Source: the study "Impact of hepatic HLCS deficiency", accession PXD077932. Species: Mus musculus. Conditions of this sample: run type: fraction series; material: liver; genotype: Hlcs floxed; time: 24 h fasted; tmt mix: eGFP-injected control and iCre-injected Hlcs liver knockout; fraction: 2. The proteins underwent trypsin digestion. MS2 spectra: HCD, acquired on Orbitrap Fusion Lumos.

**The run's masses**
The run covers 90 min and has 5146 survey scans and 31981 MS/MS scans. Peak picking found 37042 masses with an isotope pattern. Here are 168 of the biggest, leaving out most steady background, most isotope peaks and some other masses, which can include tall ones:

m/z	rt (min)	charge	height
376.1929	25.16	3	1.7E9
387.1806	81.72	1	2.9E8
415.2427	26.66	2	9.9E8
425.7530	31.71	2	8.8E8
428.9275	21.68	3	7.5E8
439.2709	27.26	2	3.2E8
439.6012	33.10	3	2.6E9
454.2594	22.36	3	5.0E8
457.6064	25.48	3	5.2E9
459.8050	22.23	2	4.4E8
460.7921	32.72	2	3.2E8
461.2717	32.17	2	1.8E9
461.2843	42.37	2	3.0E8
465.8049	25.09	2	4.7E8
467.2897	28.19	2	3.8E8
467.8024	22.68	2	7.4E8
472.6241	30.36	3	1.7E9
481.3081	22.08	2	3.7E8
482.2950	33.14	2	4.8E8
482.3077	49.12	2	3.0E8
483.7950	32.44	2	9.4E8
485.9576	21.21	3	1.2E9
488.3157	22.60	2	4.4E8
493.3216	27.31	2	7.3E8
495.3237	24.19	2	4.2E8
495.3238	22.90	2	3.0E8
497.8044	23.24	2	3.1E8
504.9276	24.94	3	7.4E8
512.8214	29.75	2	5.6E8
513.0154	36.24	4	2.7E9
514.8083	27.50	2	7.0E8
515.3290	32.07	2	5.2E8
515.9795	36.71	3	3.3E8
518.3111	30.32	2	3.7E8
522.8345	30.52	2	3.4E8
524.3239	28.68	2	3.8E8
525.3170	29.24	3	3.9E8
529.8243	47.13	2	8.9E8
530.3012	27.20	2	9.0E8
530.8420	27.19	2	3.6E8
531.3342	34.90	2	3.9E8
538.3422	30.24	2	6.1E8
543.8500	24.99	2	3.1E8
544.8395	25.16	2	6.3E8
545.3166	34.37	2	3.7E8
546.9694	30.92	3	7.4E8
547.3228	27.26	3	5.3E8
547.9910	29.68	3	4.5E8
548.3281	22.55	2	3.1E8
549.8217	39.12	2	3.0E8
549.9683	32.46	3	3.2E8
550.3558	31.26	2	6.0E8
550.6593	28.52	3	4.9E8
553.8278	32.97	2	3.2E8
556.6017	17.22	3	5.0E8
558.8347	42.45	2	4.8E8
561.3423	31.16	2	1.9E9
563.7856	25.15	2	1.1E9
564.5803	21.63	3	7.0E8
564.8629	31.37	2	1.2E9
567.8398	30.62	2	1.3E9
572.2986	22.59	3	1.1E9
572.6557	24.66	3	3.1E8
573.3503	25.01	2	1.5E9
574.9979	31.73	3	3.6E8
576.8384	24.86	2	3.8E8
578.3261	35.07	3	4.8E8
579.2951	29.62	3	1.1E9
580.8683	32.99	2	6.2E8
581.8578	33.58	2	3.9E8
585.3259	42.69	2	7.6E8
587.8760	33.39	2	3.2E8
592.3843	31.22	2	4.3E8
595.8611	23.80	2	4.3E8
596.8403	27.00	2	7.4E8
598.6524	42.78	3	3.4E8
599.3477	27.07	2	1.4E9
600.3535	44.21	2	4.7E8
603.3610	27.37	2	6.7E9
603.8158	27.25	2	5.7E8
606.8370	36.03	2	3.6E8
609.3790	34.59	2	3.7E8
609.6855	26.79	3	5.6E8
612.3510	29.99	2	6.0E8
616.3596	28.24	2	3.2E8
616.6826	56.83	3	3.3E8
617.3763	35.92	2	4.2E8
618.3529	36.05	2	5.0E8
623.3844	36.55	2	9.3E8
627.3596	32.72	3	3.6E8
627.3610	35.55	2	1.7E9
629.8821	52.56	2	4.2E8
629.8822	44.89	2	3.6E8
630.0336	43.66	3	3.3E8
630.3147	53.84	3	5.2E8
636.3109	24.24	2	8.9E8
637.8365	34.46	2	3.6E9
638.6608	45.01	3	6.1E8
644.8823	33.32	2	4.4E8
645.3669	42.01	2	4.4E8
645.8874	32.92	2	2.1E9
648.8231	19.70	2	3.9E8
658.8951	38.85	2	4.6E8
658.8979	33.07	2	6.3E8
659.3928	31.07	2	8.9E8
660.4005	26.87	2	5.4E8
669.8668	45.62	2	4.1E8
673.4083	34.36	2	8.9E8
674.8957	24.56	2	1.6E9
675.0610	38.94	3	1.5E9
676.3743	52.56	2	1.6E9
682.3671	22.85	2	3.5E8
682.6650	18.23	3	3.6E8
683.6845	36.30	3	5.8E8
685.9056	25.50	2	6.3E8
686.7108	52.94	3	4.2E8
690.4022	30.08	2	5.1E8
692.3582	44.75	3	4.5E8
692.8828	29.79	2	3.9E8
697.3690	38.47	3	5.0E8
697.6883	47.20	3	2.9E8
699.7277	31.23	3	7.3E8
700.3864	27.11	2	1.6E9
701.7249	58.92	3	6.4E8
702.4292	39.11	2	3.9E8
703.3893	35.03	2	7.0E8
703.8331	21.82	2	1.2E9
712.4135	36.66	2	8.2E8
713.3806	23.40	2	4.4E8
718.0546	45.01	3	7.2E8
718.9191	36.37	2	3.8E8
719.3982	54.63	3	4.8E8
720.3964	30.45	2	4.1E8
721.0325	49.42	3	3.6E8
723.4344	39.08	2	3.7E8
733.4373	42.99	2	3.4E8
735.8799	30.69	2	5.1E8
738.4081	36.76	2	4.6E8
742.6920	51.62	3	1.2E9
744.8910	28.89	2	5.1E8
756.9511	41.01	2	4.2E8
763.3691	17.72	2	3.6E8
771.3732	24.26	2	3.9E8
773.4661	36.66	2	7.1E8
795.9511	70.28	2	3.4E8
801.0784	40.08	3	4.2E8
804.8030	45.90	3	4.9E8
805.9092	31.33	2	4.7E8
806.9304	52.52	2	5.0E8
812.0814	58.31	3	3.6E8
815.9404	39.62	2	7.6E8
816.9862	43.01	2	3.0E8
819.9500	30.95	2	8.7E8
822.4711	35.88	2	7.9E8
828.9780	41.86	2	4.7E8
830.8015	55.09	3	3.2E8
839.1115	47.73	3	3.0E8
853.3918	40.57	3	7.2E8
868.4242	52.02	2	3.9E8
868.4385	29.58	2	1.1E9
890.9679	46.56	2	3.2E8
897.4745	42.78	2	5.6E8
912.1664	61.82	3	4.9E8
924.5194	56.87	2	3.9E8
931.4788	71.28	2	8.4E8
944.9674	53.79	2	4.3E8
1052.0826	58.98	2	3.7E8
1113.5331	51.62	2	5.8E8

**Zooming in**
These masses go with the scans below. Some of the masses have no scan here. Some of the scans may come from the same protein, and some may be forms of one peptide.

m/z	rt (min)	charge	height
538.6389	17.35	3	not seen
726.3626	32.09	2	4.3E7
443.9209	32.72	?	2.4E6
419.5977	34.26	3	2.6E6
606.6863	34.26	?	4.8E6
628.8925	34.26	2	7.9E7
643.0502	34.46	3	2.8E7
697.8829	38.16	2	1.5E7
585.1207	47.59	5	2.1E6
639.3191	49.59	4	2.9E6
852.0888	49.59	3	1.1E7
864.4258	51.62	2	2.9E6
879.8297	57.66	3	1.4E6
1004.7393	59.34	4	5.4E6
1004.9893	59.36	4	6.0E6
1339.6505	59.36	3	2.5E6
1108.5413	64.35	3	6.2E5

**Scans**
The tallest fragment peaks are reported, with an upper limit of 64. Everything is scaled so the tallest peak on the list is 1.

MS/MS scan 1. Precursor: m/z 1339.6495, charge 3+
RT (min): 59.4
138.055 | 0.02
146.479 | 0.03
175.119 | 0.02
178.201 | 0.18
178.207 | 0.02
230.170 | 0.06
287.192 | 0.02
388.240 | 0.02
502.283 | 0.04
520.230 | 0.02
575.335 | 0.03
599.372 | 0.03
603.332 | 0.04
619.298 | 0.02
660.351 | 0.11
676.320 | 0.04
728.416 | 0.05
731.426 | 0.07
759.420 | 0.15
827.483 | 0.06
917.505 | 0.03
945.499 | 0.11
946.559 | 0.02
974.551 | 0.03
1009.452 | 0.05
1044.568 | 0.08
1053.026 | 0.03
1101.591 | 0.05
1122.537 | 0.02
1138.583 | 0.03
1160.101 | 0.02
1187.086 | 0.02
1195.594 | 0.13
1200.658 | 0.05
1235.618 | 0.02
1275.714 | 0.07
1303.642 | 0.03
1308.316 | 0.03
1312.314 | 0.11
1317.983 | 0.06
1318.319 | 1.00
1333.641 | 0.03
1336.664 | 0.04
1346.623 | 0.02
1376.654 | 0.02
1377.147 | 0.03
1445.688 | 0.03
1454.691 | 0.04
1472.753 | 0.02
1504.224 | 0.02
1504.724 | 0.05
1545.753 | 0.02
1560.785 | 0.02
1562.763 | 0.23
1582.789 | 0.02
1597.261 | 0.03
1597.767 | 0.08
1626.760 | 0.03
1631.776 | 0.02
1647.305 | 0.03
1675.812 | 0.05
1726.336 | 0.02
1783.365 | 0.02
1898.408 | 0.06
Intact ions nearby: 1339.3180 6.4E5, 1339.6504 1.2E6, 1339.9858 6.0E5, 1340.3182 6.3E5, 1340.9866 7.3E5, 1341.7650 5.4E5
Assignment: (+229.16)-GTNTGVWVGVSGSEASEALSRDPETLLGYSM(+15.99)VGC(+57.02)QR selected as M+1, 85%
Peak assignments: y1 = 175.119 | whole tag = 230.170 | b1 = 287.192 | b2 = 388.240 | b3 = 502.283 | y4 = 520.230 | a4 = 575.335 | b4 = 603.332 | y5 = 619.298 | b5 = 660.351 | a6 = 731.426 | b6 = 759.420 | a7 = 917.505 | b7 = 945.499 | y9-CH4SO = 1009.452 | b8 = 1044.568 | b9 = 1101.591 | y10-CH4SO = 1122.537 | b22-NH3++ = 1187.086 | b22++ = 1195.594 | b10 = 1200.658 | y11-CH4SO = 1235.618 | precursor-CH4SO+++ = 1317.983 | precursor-CH4SO+++ isotope = 1318.319 | precursor-NH3+++ = 1333.641 | y12-CH4SO = 1336.664 | b14 = 1560.785 | y14-CH4SO = 1562.763 | y14 = 1626.760

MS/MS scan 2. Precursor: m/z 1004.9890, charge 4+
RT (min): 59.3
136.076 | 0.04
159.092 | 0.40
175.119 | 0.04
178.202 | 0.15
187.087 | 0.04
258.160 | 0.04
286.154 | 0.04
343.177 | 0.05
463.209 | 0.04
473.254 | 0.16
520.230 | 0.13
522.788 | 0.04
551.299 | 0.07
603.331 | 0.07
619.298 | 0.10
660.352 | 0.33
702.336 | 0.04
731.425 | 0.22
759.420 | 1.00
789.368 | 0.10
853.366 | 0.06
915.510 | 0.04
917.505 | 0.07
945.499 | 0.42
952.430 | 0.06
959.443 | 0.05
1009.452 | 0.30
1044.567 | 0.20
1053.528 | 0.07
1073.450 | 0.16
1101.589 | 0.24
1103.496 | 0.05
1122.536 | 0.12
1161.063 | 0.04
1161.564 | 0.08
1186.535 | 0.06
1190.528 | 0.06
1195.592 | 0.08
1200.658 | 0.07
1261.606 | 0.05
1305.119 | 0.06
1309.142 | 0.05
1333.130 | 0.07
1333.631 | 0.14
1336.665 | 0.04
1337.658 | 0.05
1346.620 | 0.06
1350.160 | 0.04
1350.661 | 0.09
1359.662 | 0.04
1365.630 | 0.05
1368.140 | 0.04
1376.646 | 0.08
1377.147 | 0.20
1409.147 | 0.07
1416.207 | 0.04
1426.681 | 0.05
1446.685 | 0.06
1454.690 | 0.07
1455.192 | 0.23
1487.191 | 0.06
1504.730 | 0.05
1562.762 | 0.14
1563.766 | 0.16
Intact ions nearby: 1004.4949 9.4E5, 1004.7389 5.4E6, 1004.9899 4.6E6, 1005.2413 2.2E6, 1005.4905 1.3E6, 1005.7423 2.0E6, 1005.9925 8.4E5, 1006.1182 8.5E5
Assignment: (+229.16)-GTNTGVWVGVSGSEASEALSRDPETLLGYSM(+15.99)VGC(+57.02)QR selected as M+1, 90%
Peak assignments: Y immonium = 136.076 | W immonium = 159.092 | y1 = 175.119 | y2-NH3 = 286.154 | internal GVW = 343.177 | y3 = 463.209 | y4 = 520.230 | b4 = 603.331 | y5 = 619.298 | b5 = 660.352 | y6-CH4SO = 702.336 | a6 = 731.425 | b6 = 759.420 | y7-CH4SO = 789.368 | y7 = 853.366 | a7 = 917.505 | b7 = 945.499 | y8-CH4SO = 952.430 | y9-CH4SO = 1009.452 | b8 = 1044.567 | y9 = 1073.450 | b9 = 1101.589 | y10-CH4SO = 1122.536 | y10 = 1186.535 | b22++ = 1195.592 | b10 = 1200.658 | y12-CH4SO = 1336.665 | y12-CH4SO isotope = 1337.658 | b25-H2O++ = 1350.160 | b25-NH3++ = 1350.661 | y14-CH4SO = 1562.762 | y14-CH4SO isotope = 1563.766

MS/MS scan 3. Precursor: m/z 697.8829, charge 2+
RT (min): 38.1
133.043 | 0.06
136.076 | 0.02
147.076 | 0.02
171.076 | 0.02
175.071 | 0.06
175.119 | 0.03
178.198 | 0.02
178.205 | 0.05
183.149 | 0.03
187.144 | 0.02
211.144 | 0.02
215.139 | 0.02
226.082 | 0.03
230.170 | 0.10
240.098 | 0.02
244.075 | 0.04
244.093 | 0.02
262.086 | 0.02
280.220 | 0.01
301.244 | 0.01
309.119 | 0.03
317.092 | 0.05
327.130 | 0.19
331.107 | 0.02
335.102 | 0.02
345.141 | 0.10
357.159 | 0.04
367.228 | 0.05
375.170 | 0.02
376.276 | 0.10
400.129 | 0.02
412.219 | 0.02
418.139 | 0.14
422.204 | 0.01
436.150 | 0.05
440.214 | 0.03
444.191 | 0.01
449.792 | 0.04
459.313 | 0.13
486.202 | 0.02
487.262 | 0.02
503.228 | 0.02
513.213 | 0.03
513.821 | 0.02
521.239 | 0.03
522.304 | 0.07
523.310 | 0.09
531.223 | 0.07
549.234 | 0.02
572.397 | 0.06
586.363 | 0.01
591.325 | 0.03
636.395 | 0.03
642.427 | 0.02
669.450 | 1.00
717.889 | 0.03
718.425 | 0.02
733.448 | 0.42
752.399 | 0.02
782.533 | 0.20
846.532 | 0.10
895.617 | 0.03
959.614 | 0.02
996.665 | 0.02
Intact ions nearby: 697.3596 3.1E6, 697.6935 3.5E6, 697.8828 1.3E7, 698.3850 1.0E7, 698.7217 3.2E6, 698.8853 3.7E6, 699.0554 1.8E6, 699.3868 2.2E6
Assignment: SSC(+57.02)TIIPLM(+15.99)K(+229.16), 99%
Peak assignments: C(cam) immonium = 133.043 | a2 = 147.076 | b2 = 175.071 | whole tag = 230.170 | b3-H2O = 317.092 | b3 = 335.102 | internal C(+57.02)TI-H2O = 357.159 | internal C(+57.02)TI = 375.170 | y1 = 376.276 | b4-H2O = 418.139 | b4 = 436.150 | y2-CH4SO = 459.313 | a5 = 521.239 | y2 = 523.310 | b5-H2O = 531.223 | b5 = 549.234 | y3-CH4SO = 572.397 | y3 = 636.395 | y4-CH4SO = 669.450 | y4 = 733.448 | y5-CH4SO = 782.533 | y5 = 846.532 | y6-CH4SO = 895.617 | y6 = 959.614 | y7-CH4SO = 996.665

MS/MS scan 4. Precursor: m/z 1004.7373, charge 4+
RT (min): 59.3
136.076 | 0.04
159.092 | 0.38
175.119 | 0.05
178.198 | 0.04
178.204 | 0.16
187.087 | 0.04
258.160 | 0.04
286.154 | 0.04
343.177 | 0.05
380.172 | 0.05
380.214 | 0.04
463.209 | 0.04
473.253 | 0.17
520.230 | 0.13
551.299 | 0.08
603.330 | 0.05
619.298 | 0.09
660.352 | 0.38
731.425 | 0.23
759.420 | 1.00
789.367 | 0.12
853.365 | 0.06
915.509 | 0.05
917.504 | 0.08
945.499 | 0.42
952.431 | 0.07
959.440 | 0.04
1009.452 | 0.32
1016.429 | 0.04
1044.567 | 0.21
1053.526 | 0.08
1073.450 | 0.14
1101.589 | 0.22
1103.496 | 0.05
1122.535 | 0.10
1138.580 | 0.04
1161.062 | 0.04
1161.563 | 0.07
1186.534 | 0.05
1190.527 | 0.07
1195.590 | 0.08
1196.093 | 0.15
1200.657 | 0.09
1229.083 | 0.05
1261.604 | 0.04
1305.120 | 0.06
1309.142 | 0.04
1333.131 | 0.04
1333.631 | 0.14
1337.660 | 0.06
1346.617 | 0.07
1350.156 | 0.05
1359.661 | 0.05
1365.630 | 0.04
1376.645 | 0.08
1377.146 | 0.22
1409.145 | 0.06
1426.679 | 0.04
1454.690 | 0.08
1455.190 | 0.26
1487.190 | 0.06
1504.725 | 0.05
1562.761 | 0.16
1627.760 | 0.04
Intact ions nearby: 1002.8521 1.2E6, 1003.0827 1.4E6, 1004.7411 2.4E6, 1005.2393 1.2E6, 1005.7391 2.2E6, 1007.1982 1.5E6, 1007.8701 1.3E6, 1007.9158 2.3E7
Assignment: (+229.16)-GTNTGVWVGVSGSEASEALSRDPETLLGYSM(+15.99)VGC(+57.02)QR, 90%
Peak assignments: Y immonium = 136.076 | W immonium = 159.092 | y1 = 175.119 | y2-NH3 = 286.154 | internal GVW = 343.177 | y3 = 463.209 | y4 = 520.230 | b4 = 603.330 | y5 = 619.298 | b5 = 660.352 | a6 = 731.425 | b6 = 759.420 | y7-CH4SO = 789.367 | y7 = 853.365 | a7 = 917.504 | b7 = 945.499 | y8-CH4SO = 952.431 | y9-CH4SO = 1009.452 | y8 = 1016.429 | b8 = 1044.567 | y9 = 1073.450 | b9 = 1101.589 | y10-CH4SO = 1122.535 | y10 = 1186.534 | b22++ = 1195.590 | b22++ isotope = 1196.093 | b10 = 1200.657 | b25-H2O++ = 1350.156 | y14-CH4SO = 1562.761

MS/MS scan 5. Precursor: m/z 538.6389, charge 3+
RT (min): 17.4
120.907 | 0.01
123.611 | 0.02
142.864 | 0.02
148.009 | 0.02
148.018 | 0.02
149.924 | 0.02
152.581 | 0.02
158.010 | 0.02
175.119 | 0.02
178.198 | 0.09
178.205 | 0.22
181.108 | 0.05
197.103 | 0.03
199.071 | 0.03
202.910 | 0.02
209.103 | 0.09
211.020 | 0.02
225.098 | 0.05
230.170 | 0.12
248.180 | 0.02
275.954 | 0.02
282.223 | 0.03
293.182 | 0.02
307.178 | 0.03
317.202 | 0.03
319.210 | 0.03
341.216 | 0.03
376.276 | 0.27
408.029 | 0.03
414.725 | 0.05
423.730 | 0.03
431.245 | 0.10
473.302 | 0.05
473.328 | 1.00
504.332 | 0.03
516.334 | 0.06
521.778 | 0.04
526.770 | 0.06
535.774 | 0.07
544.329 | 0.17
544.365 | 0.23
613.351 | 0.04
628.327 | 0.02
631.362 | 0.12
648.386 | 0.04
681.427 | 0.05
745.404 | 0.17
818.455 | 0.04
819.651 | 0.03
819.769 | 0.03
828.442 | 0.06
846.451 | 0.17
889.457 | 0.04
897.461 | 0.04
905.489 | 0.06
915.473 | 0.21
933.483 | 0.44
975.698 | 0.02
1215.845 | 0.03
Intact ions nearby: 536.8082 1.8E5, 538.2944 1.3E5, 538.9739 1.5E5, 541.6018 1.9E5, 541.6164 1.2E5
Assignment: (+229.16)-SNLSNTSHAPK(+229.16), 99%
Peak assignments: internal HA-CO = 181.108 | internal SH-CO = 197.103 | internal HA = 209.103 | internal SH = 225.098 | whole tag = 230.170 | b1 = 317.202 | y4++ = 341.216 | y1 = 376.276 | b2 = 431.245 | y2 = 473.328 | a3 = 516.334 | b8-H2O++ = 526.770 | b8++ = 535.774 | b3 = 544.329 | y3 = 544.365 | b4-H2O = 613.351 | b4 = 631.362 | y4 = 681.427 | b5 = 745.404 | a6 = 818.455 | b6-H2O = 828.442 | b6 = 846.451 | a7 = 905.489 | b7-H2O = 915.473 | b7 = 933.483

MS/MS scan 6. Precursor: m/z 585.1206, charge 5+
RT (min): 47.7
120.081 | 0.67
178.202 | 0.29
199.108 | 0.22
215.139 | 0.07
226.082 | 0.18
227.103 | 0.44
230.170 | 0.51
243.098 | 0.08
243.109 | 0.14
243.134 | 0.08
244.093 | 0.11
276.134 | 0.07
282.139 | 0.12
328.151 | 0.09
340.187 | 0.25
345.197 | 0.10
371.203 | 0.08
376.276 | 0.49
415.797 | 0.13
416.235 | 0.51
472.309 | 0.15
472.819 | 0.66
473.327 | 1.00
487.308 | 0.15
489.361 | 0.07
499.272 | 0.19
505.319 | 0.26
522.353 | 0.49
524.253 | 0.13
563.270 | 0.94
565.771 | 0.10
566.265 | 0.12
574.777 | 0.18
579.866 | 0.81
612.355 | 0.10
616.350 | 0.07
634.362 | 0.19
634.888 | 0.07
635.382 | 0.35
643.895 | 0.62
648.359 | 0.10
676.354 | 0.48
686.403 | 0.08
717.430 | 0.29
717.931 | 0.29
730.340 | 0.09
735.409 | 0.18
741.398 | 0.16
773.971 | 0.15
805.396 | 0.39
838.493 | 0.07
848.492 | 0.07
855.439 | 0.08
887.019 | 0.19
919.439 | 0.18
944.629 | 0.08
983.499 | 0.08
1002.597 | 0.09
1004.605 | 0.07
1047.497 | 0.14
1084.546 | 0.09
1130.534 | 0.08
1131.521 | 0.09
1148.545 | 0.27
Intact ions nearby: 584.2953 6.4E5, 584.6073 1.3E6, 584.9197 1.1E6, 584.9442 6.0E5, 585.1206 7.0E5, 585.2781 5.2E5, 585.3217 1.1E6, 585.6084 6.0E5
Assignment: (+229.16)-DAM(+15.99)LENQTPELFQDVNK(+229.16)PK(+229.16) selected as M+1, 99%
Peak assignments: F immonium = 120.081 | internal TP = 199.108 | internal LE-CO = 215.139 | internal EN-H2O = 226.082 | internal PE = 227.103 | whole tag = 230.170 | internal NQ = 243.109 | internal LE = 243.134 | internal EN = 244.093 | internal FQ = 276.134 | internal TPE = 328.151 | internal PEL = 340.187 | b1 = 345.197 | y1 = 376.276 | y3++ = 415.797 | b2 = 416.235 | internal NK(+229.16) = 472.309 | y4++ = 472.819 | y2 = 473.327 | b3-CH4SO = 499.272 | y5++ = 522.353 | b3 = 563.270 | y6++ = 579.866 | b4-CH4SO = 612.355 | y7-H2O++ = 634.888 | y7-NH3++ = 635.382 | y7++ = 643.895 | a4 = 648.359 | b4 = 676.354 | internal DVNK(+229.16) = 686.403 | y8++ = 717.430 | y8++ isotope = 717.931 | internal PELFQD = 730.340 | b5-CH4SO = 741.398 | y9++ = 773.971 | b5 = 805.396 | y10++ = 838.493 | b6-CH4SO = 855.439 | y11++ = 887.019 | b6 = 919.439 | y4 = 944.629 | b7-CH4SO = 983.499 | b7 = 1047.497 | b8-CH4SO = 1084.546 | b8-H2O = 1130.534 | b8-NH3 = 1131.521 | b8 = 1148.545

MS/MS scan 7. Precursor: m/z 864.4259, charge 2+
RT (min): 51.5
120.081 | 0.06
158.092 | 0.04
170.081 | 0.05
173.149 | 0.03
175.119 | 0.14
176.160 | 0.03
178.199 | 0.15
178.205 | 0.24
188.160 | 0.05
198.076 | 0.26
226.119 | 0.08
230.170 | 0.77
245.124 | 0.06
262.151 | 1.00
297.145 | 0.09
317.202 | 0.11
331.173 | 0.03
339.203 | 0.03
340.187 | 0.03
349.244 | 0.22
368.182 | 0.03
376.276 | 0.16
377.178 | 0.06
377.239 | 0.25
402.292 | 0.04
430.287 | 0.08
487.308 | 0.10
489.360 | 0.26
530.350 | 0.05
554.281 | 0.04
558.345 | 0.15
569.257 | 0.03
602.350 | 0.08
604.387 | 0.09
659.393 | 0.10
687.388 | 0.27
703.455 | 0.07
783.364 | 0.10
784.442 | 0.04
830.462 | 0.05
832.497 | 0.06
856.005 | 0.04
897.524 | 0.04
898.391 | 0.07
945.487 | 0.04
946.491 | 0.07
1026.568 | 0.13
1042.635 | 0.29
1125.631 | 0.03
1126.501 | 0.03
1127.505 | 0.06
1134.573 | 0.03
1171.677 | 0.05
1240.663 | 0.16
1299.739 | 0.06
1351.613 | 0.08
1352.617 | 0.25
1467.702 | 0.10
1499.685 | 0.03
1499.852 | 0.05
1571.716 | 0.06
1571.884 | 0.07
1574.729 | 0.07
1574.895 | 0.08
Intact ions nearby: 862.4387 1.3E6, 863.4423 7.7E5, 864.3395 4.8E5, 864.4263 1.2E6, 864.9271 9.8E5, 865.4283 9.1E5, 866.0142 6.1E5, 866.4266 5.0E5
Assignment: (+229.16)-FPQLDDTSFAN(+0.98)SR, 99%
Peak assignments: F immonium = 120.081 | y1-NH3 = 158.092 | y1 = 175.119 | whole tag = 230.170 | y2-NH3 = 245.124 | y2 = 262.151 | internal PQL = 339.203 | a1 = 349.244 | y3 = 377.178 | b1 = 377.239 | internal PQLDD = 569.257 | b3 = 602.350 | y7 = 783.364 | b5 = 830.462 | y8 = 898.391 | b6 = 945.487 | y10 = 1126.501 | y12 = 1351.613

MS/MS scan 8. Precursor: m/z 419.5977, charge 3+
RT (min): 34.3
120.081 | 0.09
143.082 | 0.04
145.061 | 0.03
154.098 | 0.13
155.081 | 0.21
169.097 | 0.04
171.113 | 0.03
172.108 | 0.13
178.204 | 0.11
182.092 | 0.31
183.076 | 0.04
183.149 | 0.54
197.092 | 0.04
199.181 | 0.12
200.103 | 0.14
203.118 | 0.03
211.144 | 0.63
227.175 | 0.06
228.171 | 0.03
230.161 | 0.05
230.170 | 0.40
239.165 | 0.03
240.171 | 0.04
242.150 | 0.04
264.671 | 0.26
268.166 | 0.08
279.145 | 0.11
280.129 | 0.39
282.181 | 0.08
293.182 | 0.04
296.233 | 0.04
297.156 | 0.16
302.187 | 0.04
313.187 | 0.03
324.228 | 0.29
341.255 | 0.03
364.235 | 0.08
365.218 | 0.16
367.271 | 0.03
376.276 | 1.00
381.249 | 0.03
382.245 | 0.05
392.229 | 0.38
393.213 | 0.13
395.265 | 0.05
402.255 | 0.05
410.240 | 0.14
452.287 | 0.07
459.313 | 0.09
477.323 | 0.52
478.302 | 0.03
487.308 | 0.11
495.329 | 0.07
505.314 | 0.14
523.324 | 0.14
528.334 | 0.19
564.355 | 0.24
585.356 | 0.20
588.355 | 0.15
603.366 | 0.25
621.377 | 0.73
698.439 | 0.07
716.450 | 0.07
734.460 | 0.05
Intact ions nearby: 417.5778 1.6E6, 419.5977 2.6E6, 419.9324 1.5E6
Assignment: QAPLLIGSTK(+229.16), 99%
Peak assignments: internal GS = 145.061 | internal AP = 169.097 | internal IG = 171.113 | a2 = 172.108 | b2-H2O = 182.092 | b2-NH3 = 183.076 | internal PL-CO = 183.149 | internal LL-CO = 199.181 | b2 = 200.103 | internal PL = 211.144 | internal LL = 227.175 | y2-H2O++ = 230.161 | whole tag = 230.170 | y2++ = 239.165 | b3-H2O = 279.145 | b3-NH3 = 280.129 | internal APL = 282.181 | b3 = 297.156 | y4-H2O++ = 302.187 | internal PLL = 324.228 | y1 = 376.276 | a4 = 382.245 | b4-H2O = 392.229 | b4-NH3 = 393.213 | internal APLL = 395.265 | b4 = 410.240 | y2-H2O = 459.313 | y2 = 477.323 | a5 = 495.329 | b5-H2O = 505.314 | b5 = 523.324 | y3 = 564.355 | y4-H2O = 603.366 | y4 = 621.377 | y5-H2O = 716.450 | y5 = 734.460

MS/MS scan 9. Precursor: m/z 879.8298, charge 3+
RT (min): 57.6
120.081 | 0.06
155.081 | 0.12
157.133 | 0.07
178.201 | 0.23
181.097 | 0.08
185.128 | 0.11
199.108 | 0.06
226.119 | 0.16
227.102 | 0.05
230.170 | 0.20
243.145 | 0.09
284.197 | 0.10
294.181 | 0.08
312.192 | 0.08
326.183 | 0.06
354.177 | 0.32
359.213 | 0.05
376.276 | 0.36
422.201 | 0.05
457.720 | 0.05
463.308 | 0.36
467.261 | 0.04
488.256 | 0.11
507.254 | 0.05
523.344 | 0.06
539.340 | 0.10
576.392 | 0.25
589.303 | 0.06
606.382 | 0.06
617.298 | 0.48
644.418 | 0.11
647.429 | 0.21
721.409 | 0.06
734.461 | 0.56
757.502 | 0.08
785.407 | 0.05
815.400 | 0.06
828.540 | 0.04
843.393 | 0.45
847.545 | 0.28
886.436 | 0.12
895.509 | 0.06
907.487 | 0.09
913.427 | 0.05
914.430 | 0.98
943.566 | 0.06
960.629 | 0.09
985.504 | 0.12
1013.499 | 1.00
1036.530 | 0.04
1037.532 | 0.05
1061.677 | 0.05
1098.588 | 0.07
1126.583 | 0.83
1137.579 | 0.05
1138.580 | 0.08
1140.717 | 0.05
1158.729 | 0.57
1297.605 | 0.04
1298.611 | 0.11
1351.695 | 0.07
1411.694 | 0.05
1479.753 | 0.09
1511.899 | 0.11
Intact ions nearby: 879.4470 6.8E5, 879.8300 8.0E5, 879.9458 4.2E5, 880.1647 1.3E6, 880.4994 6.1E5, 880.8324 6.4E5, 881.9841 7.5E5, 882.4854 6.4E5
Assignment: (+229.16)-EEEPEAVLPGAQPTLISAISK(+229.16), 99%
Peak assignments: internal PG = 155.081 | internal AI-CO = 157.133 | internal PT-H2O = 181.097 | internal AI = 185.128 | internal PT = 199.108 | internal QP = 226.119 | internal EP = 227.102 | whole tag = 230.170 | internal AVL = 284.197 | internal PTL-H2O = 294.181 | internal PTL = 312.192 | internal PGAQ = 354.177 | b1 = 359.213 | y1 = 376.276 | y2 = 463.308 | b2 = 488.256 | y3 = 576.392 | a3 = 589.303 | b3 = 617.298 | y4 = 647.429 | y5 = 734.461 | a5 = 815.400 | b5 = 843.393 | y6 = 847.545 | a6 = 886.436 | b6 = 914.430 | y7 = 960.629 | a7 = 985.504 | b7 = 1013.499 | y8 = 1061.677 | a8 = 1098.588 | b8 = 1126.583 | y9-H2O = 1140.717 | y9 = 1158.729 | b11 = 1351.695 | b12 = 1479.753 | y13 = 1511.899

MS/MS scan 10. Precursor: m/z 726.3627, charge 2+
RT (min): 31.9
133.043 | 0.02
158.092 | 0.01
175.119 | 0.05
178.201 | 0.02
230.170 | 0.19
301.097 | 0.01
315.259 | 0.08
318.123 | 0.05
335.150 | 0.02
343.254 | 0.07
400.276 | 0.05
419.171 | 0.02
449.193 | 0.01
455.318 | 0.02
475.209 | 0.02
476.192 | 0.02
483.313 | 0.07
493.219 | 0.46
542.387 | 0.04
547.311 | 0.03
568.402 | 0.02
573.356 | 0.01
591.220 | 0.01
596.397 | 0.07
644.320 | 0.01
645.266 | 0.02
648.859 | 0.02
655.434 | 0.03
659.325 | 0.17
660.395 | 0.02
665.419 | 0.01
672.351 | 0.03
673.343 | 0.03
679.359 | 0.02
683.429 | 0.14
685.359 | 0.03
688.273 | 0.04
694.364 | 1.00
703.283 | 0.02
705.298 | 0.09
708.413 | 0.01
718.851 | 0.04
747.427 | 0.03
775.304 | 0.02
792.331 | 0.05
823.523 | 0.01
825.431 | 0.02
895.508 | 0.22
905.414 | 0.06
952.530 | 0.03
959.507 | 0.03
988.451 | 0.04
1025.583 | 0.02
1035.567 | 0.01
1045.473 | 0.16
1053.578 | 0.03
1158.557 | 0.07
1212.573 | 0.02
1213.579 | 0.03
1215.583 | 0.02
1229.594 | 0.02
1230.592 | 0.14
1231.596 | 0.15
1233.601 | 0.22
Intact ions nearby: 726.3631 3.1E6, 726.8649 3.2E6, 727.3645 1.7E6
Assignment: (+229.16)-LGM(+15.99)LSPDGTC(+57.02)R, 99%
Peak assignments: C(cam) immonium = 133.043 | y1-NH3 = 158.092 | y1 = 175.119 | whole tag = 230.170 | a1 = 315.259 | y2-NH3 = 318.123 | y2 = 335.150 | b1 = 343.254 | b2 = 400.276 | y3-NH3 = 419.171 | y4-H2O = 475.209 | y4-NH3 = 476.192 | b3-CH4SO = 483.313 | y4 = 493.219 | b3 = 547.311 | y5-NH3 = 591.220 | b4-CH4SO = 596.397 | b4 = 660.395 | b5-CH4SO = 683.429 | y6-NH3 = 688.273 | precursor-CH4SO++ = 694.364 | y6 = 705.298 | b5 = 747.427 | y7-NH3 = 775.304 | y7 = 792.331 | b7-CH4SO = 895.508 | y8 = 905.414 | b8-CH4SO = 952.530 | b7 = 959.507 | y9-CH4SO = 988.451 | y10-CH4SO = 1045.473 | b9-CH4SO = 1053.578

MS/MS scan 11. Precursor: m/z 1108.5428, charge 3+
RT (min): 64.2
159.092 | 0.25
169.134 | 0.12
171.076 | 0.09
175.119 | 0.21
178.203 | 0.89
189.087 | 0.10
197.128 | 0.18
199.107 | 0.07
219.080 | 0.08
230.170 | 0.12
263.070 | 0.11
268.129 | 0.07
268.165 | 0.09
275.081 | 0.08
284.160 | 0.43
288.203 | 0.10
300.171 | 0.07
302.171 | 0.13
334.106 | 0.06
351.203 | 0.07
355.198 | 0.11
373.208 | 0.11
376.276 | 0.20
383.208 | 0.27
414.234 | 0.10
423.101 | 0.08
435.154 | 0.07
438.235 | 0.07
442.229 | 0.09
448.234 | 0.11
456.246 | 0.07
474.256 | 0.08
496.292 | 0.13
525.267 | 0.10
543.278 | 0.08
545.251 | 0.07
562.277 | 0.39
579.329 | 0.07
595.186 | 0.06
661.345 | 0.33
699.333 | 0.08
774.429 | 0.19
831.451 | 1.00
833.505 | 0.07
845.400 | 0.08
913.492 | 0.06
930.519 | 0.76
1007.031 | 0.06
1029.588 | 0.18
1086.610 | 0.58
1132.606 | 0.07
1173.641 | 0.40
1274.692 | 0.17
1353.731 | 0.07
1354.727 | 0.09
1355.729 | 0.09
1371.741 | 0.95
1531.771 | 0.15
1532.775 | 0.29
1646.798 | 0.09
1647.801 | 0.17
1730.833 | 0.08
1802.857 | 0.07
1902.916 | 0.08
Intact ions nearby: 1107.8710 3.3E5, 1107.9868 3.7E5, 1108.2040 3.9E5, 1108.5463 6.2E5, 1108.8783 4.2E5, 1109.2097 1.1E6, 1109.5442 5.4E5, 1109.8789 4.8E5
Assignment: STLATSSSQPVWLTAM(+15.99)DC(+57.02)PTSGVVGLVNC(+57.02)LR, 90%
Peak assignments: W immonium = 159.092 | internal PV-CO = 169.134 | b2-H2O = 171.076 | y1 = 175.119 | b2 = 189.087 | internal PV = 197.128 | internal PT = 199.107 | internal AM(+15.99) = 219.080 | internal M(+15.99)D = 263.070 | internal NC(+57.02) = 275.081 | b3-H2O = 284.160 | y2 = 288.203 | internal WL = 300.171 | b3 = 302.171 | internal AM(+15.99)D = 334.106 | b4-H2O = 355.198 | b4 = 373.208 | internal PVW = 383.208 | internal M(+15.99)DC(+57.02) = 423.101 | internal TAM(+15.99)D = 435.154 | internal PTSGV = 442.229 | y3 = 448.234 | b5-H2O = 456.246 | b5 = 474.256 | internal PVWL = 496.292 | b6-H2O = 543.278 | y4-NH3 = 545.251 | y4 = 562.277 | y5 = 661.345 | y6 = 774.429 | y7 = 831.451 | b9-H2O = 845.400 | y8-NH3 = 913.492 | y8 = 930.519 | y9 = 1029.588 | y10 = 1086.610 | y11 = 1173.641 | y12 = 1274.692 | y13-H2O = 1353.731 | y13-NH3 = 1354.727 | y13-NH3 isotope = 1355.729 | y13 = 1371.741 | y14 = 1531.771 | y15 = 1646.798 | y15 isotope = 1647.801

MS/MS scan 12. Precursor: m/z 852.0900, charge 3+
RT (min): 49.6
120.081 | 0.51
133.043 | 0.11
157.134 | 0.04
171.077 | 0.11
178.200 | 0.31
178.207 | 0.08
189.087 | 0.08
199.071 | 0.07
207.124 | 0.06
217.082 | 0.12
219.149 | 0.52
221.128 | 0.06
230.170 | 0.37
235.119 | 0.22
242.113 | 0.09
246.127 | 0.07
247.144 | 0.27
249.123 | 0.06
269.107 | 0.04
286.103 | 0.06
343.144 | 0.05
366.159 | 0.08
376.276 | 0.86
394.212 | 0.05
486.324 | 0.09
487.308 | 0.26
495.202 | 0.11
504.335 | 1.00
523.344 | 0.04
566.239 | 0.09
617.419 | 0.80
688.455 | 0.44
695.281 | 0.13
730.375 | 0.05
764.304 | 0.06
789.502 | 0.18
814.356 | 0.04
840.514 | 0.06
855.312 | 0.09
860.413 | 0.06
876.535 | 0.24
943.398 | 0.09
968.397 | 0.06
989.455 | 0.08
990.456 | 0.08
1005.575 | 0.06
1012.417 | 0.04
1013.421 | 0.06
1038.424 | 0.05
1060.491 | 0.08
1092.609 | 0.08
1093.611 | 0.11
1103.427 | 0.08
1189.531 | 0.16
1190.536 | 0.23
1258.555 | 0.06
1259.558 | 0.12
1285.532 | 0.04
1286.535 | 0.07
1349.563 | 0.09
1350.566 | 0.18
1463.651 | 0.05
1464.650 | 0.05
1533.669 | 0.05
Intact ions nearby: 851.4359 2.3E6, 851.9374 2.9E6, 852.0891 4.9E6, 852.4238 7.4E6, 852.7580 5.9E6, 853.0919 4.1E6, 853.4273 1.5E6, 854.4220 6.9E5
Assignment: FVFTPHMEAEC(+57.02)LSESTALQK(+229.16), 99%
Peak assignments: F immonium = 120.081 | C(cam) immonium = 133.043 | internal ST-H2O = 171.077 | internal ST = 189.087 | internal SE-H2O = 199.071 | internal PH-CO = 207.124 | internal SE = 217.082 | a2 = 219.149 | internal FT-CO = 221.128 | whole tag = 230.170 | internal PH = 235.119 | b2 = 247.144 | internal FT = 249.123 | internal HM = 269.107 | internal PHM = 366.159 | y1 = 376.276 | b3 = 394.212 | y2-H2O = 486.324 | y2-NH3 = 487.308 | internal PHME = 495.202 | y2 = 504.335 | internal PHMEA = 566.239 | y3 = 617.419 | y4 = 688.455 | internal PHMEAE = 695.281 | y5 = 789.502 | b7 = 860.413 | y6 = 876.535 | b8 = 989.455 | b8 isotope = 990.456 | y7 = 1005.575 | b9 = 1060.491 | y8 = 1092.609 | b10 = 1189.531 | b11 = 1349.563

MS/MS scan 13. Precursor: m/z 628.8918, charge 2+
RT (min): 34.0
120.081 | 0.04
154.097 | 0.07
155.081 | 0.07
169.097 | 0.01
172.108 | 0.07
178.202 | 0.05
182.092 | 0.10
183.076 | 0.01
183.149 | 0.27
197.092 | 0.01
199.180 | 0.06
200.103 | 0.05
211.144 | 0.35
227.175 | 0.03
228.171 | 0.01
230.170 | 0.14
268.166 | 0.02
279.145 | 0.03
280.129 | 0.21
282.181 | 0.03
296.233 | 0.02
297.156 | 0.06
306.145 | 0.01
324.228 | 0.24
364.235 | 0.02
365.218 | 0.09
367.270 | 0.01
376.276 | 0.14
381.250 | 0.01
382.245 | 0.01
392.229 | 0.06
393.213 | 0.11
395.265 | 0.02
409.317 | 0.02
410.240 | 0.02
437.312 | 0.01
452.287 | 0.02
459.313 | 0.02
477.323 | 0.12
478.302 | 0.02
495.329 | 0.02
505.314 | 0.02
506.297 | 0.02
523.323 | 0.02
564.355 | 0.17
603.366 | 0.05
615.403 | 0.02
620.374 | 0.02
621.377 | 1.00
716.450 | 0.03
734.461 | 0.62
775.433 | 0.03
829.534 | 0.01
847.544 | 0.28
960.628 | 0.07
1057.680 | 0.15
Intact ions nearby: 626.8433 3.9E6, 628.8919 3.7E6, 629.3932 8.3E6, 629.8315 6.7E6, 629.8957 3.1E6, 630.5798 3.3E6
The same neutral mass as scan 8, in a different charge state and at about the same time. Shared peaks include scan 8's b3, b4, b5, y1, y2, y3, y4 and y5.
Assignment: QAPLLIGSTK(+229.16), 99%
Peak assignments: internal AP = 169.097 | a2 = 172.108 | b2-H2O = 182.092 | b2-NH3 = 183.076 | internal PL-CO = 183.149 | internal LL-CO = 199.180 | b2 = 200.103 | internal PL = 211.144 | internal LL = 227.175 | whole tag = 230.170 | b3-H2O = 279.145 | b3-NH3 = 280.129 | internal APL = 282.181 | b3 = 297.156 | internal PLL = 324.228 | y1 = 376.276 | a4 = 382.245 | b4-H2O = 392.229 | b4-NH3 = 393.213 | internal APLL = 395.265 | b4 = 410.240 | internal PLLI = 437.312 | y2-H2O = 459.313 | y2 = 477.323 | a5 = 495.329 | b5-H2O = 505.314 | b5-NH3 = 506.297 | b5 = 523.323 | y3 = 564.355 | y4-H2O = 603.366 | precursor-NH3++ = 620.374 | y4 = 621.377 | y5-H2O = 716.450 | y5 = 734.461 | y6-H2O = 829.534 | y6 = 847.544 | y7 = 960.628 | y8 = 1057.680

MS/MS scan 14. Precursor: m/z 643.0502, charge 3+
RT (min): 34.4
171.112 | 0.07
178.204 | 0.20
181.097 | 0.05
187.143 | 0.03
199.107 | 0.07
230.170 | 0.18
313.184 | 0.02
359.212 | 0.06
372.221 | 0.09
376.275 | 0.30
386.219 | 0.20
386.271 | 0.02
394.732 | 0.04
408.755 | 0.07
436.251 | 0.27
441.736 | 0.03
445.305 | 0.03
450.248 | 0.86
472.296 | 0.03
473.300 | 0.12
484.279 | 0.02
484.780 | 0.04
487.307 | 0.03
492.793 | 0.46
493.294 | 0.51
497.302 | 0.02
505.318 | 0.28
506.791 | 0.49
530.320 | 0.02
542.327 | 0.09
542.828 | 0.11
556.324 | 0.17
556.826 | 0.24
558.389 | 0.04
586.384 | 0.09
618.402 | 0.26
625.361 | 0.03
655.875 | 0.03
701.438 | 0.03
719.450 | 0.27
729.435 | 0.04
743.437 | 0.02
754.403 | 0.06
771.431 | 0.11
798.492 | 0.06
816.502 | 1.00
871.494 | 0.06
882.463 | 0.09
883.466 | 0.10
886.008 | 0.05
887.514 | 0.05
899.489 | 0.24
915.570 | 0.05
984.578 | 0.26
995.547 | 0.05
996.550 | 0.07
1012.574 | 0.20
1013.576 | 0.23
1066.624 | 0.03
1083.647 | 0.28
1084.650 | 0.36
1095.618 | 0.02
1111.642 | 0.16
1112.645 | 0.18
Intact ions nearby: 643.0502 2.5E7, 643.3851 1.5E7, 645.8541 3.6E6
Assignment: (+229.16)-RQQEQLVPTLEK(+229.16), 99%
Peak assignments: internal PT-CO = 171.112 | internal PT-H2O = 181.097 | internal PT = 199.107 | whole tag = 230.170 | b3-NH3++ = 313.184 | y1 = 376.275 | b4++ = 386.219 | b1 = 386.271 | y5++ = 408.755 | b5-NH3++ = 441.736 | b5++ = 450.248 | y2-H2O = 487.307 | b2-NH3 = 497.302 | y2 = 505.318 | b6++ = 506.791 | b7++ = 556.324 | b7++ isotope = 556.826 | y3 = 618.402 | b3-NH3 = 625.361 | y4-H2O = 701.438 | y4 = 719.450 | a4 = 743.437 | b4-NH3 = 754.403 | b4 = 771.431 | y5-H2O = 798.492 | y5 = 816.502 | a5 = 871.494 | b5-NH3 = 882.463 | b5-NH3 isotope = 883.466 | b5 = 899.489 | y6 = 915.570 | a6 = 984.578 | b6-NH3 = 995.547 | b6 = 1012.574 | b6 isotope = 1013.576 | a7 = 1083.647 | a7 isotope = 1084.650 | b7 = 1111.642 | b7 isotope = 1112.645

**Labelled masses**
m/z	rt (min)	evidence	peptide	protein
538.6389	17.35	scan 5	(+229.16)-SNLSNTSHAPK(+229.16)	Fasn
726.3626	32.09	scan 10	(+229.16)-LGM(+15.99)LSPDGTC(+57.02)R	Fasn
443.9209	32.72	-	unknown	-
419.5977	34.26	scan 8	QAPLLIGSTK(+229.16)	Fasn
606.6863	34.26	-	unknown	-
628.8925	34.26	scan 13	QAPLLIGSTK(+229.16)	Fasn
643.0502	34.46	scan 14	(+229.16)-RQQEQLVPTLEK(+229.16)	Fasn
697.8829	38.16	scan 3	SSC(+57.02)TIIPLM(+15.99)K(+229.16)	Fasn
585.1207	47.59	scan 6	(+229.16)-DAM(+15.99)LENQTPELFQDVNK(+229.16)PK(+229.16) selected as M+1	Fasn
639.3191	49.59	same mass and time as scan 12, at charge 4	FVFTPHMEAEC(+57.02)LSESTALQK(+229.16)	Fasn
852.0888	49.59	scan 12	FVFTPHMEAEC(+57.02)LSESTALQK(+229.16)	Fasn
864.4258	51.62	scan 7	(+229.16)-FPQLDDTSFAN(+0.98)SR	Fasn
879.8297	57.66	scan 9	(+229.16)-EEEPEAVLPGAQPTLISAISK(+229.16)	Fasn
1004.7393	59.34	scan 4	(+229.16)-GTNTGVWVGVSGSEASEALSRDPETLLGYSM(+15.99)VGC(+57.02)QR	Fasn
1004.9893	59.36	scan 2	(+229.16)-GTNTGVWVGVSGSEASEALSRDPETLLGYSM(+15.99)VGC(+57.02)QR selected as M+1	Fasn
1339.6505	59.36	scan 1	(+229.16)-GTNTGVWVGVSGSEASEALSRDPETLLGYSM(+15.99)VGC(+57.02)QR selected as M+1	Fasn
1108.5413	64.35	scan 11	STLATSSSQPVWLTAM(+15.99)DC(+57.02)PTSGVVGLVNC(+57.02)LR	Fasn

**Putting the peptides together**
- Scans 1, 2, 3, 4, 5, 6, 7, 8, 9, 10, 11, 12, 13 and 14: 11 peptides of Fatty acid synthase (Fasn, P19096). These scans cover residues 102-137, 203-213, 317-326, 777-786, 1106-1137, 1424-1454, 1468-1478, 1705-1717, 1851-1871 and 1970-1988 of its 2504 residues.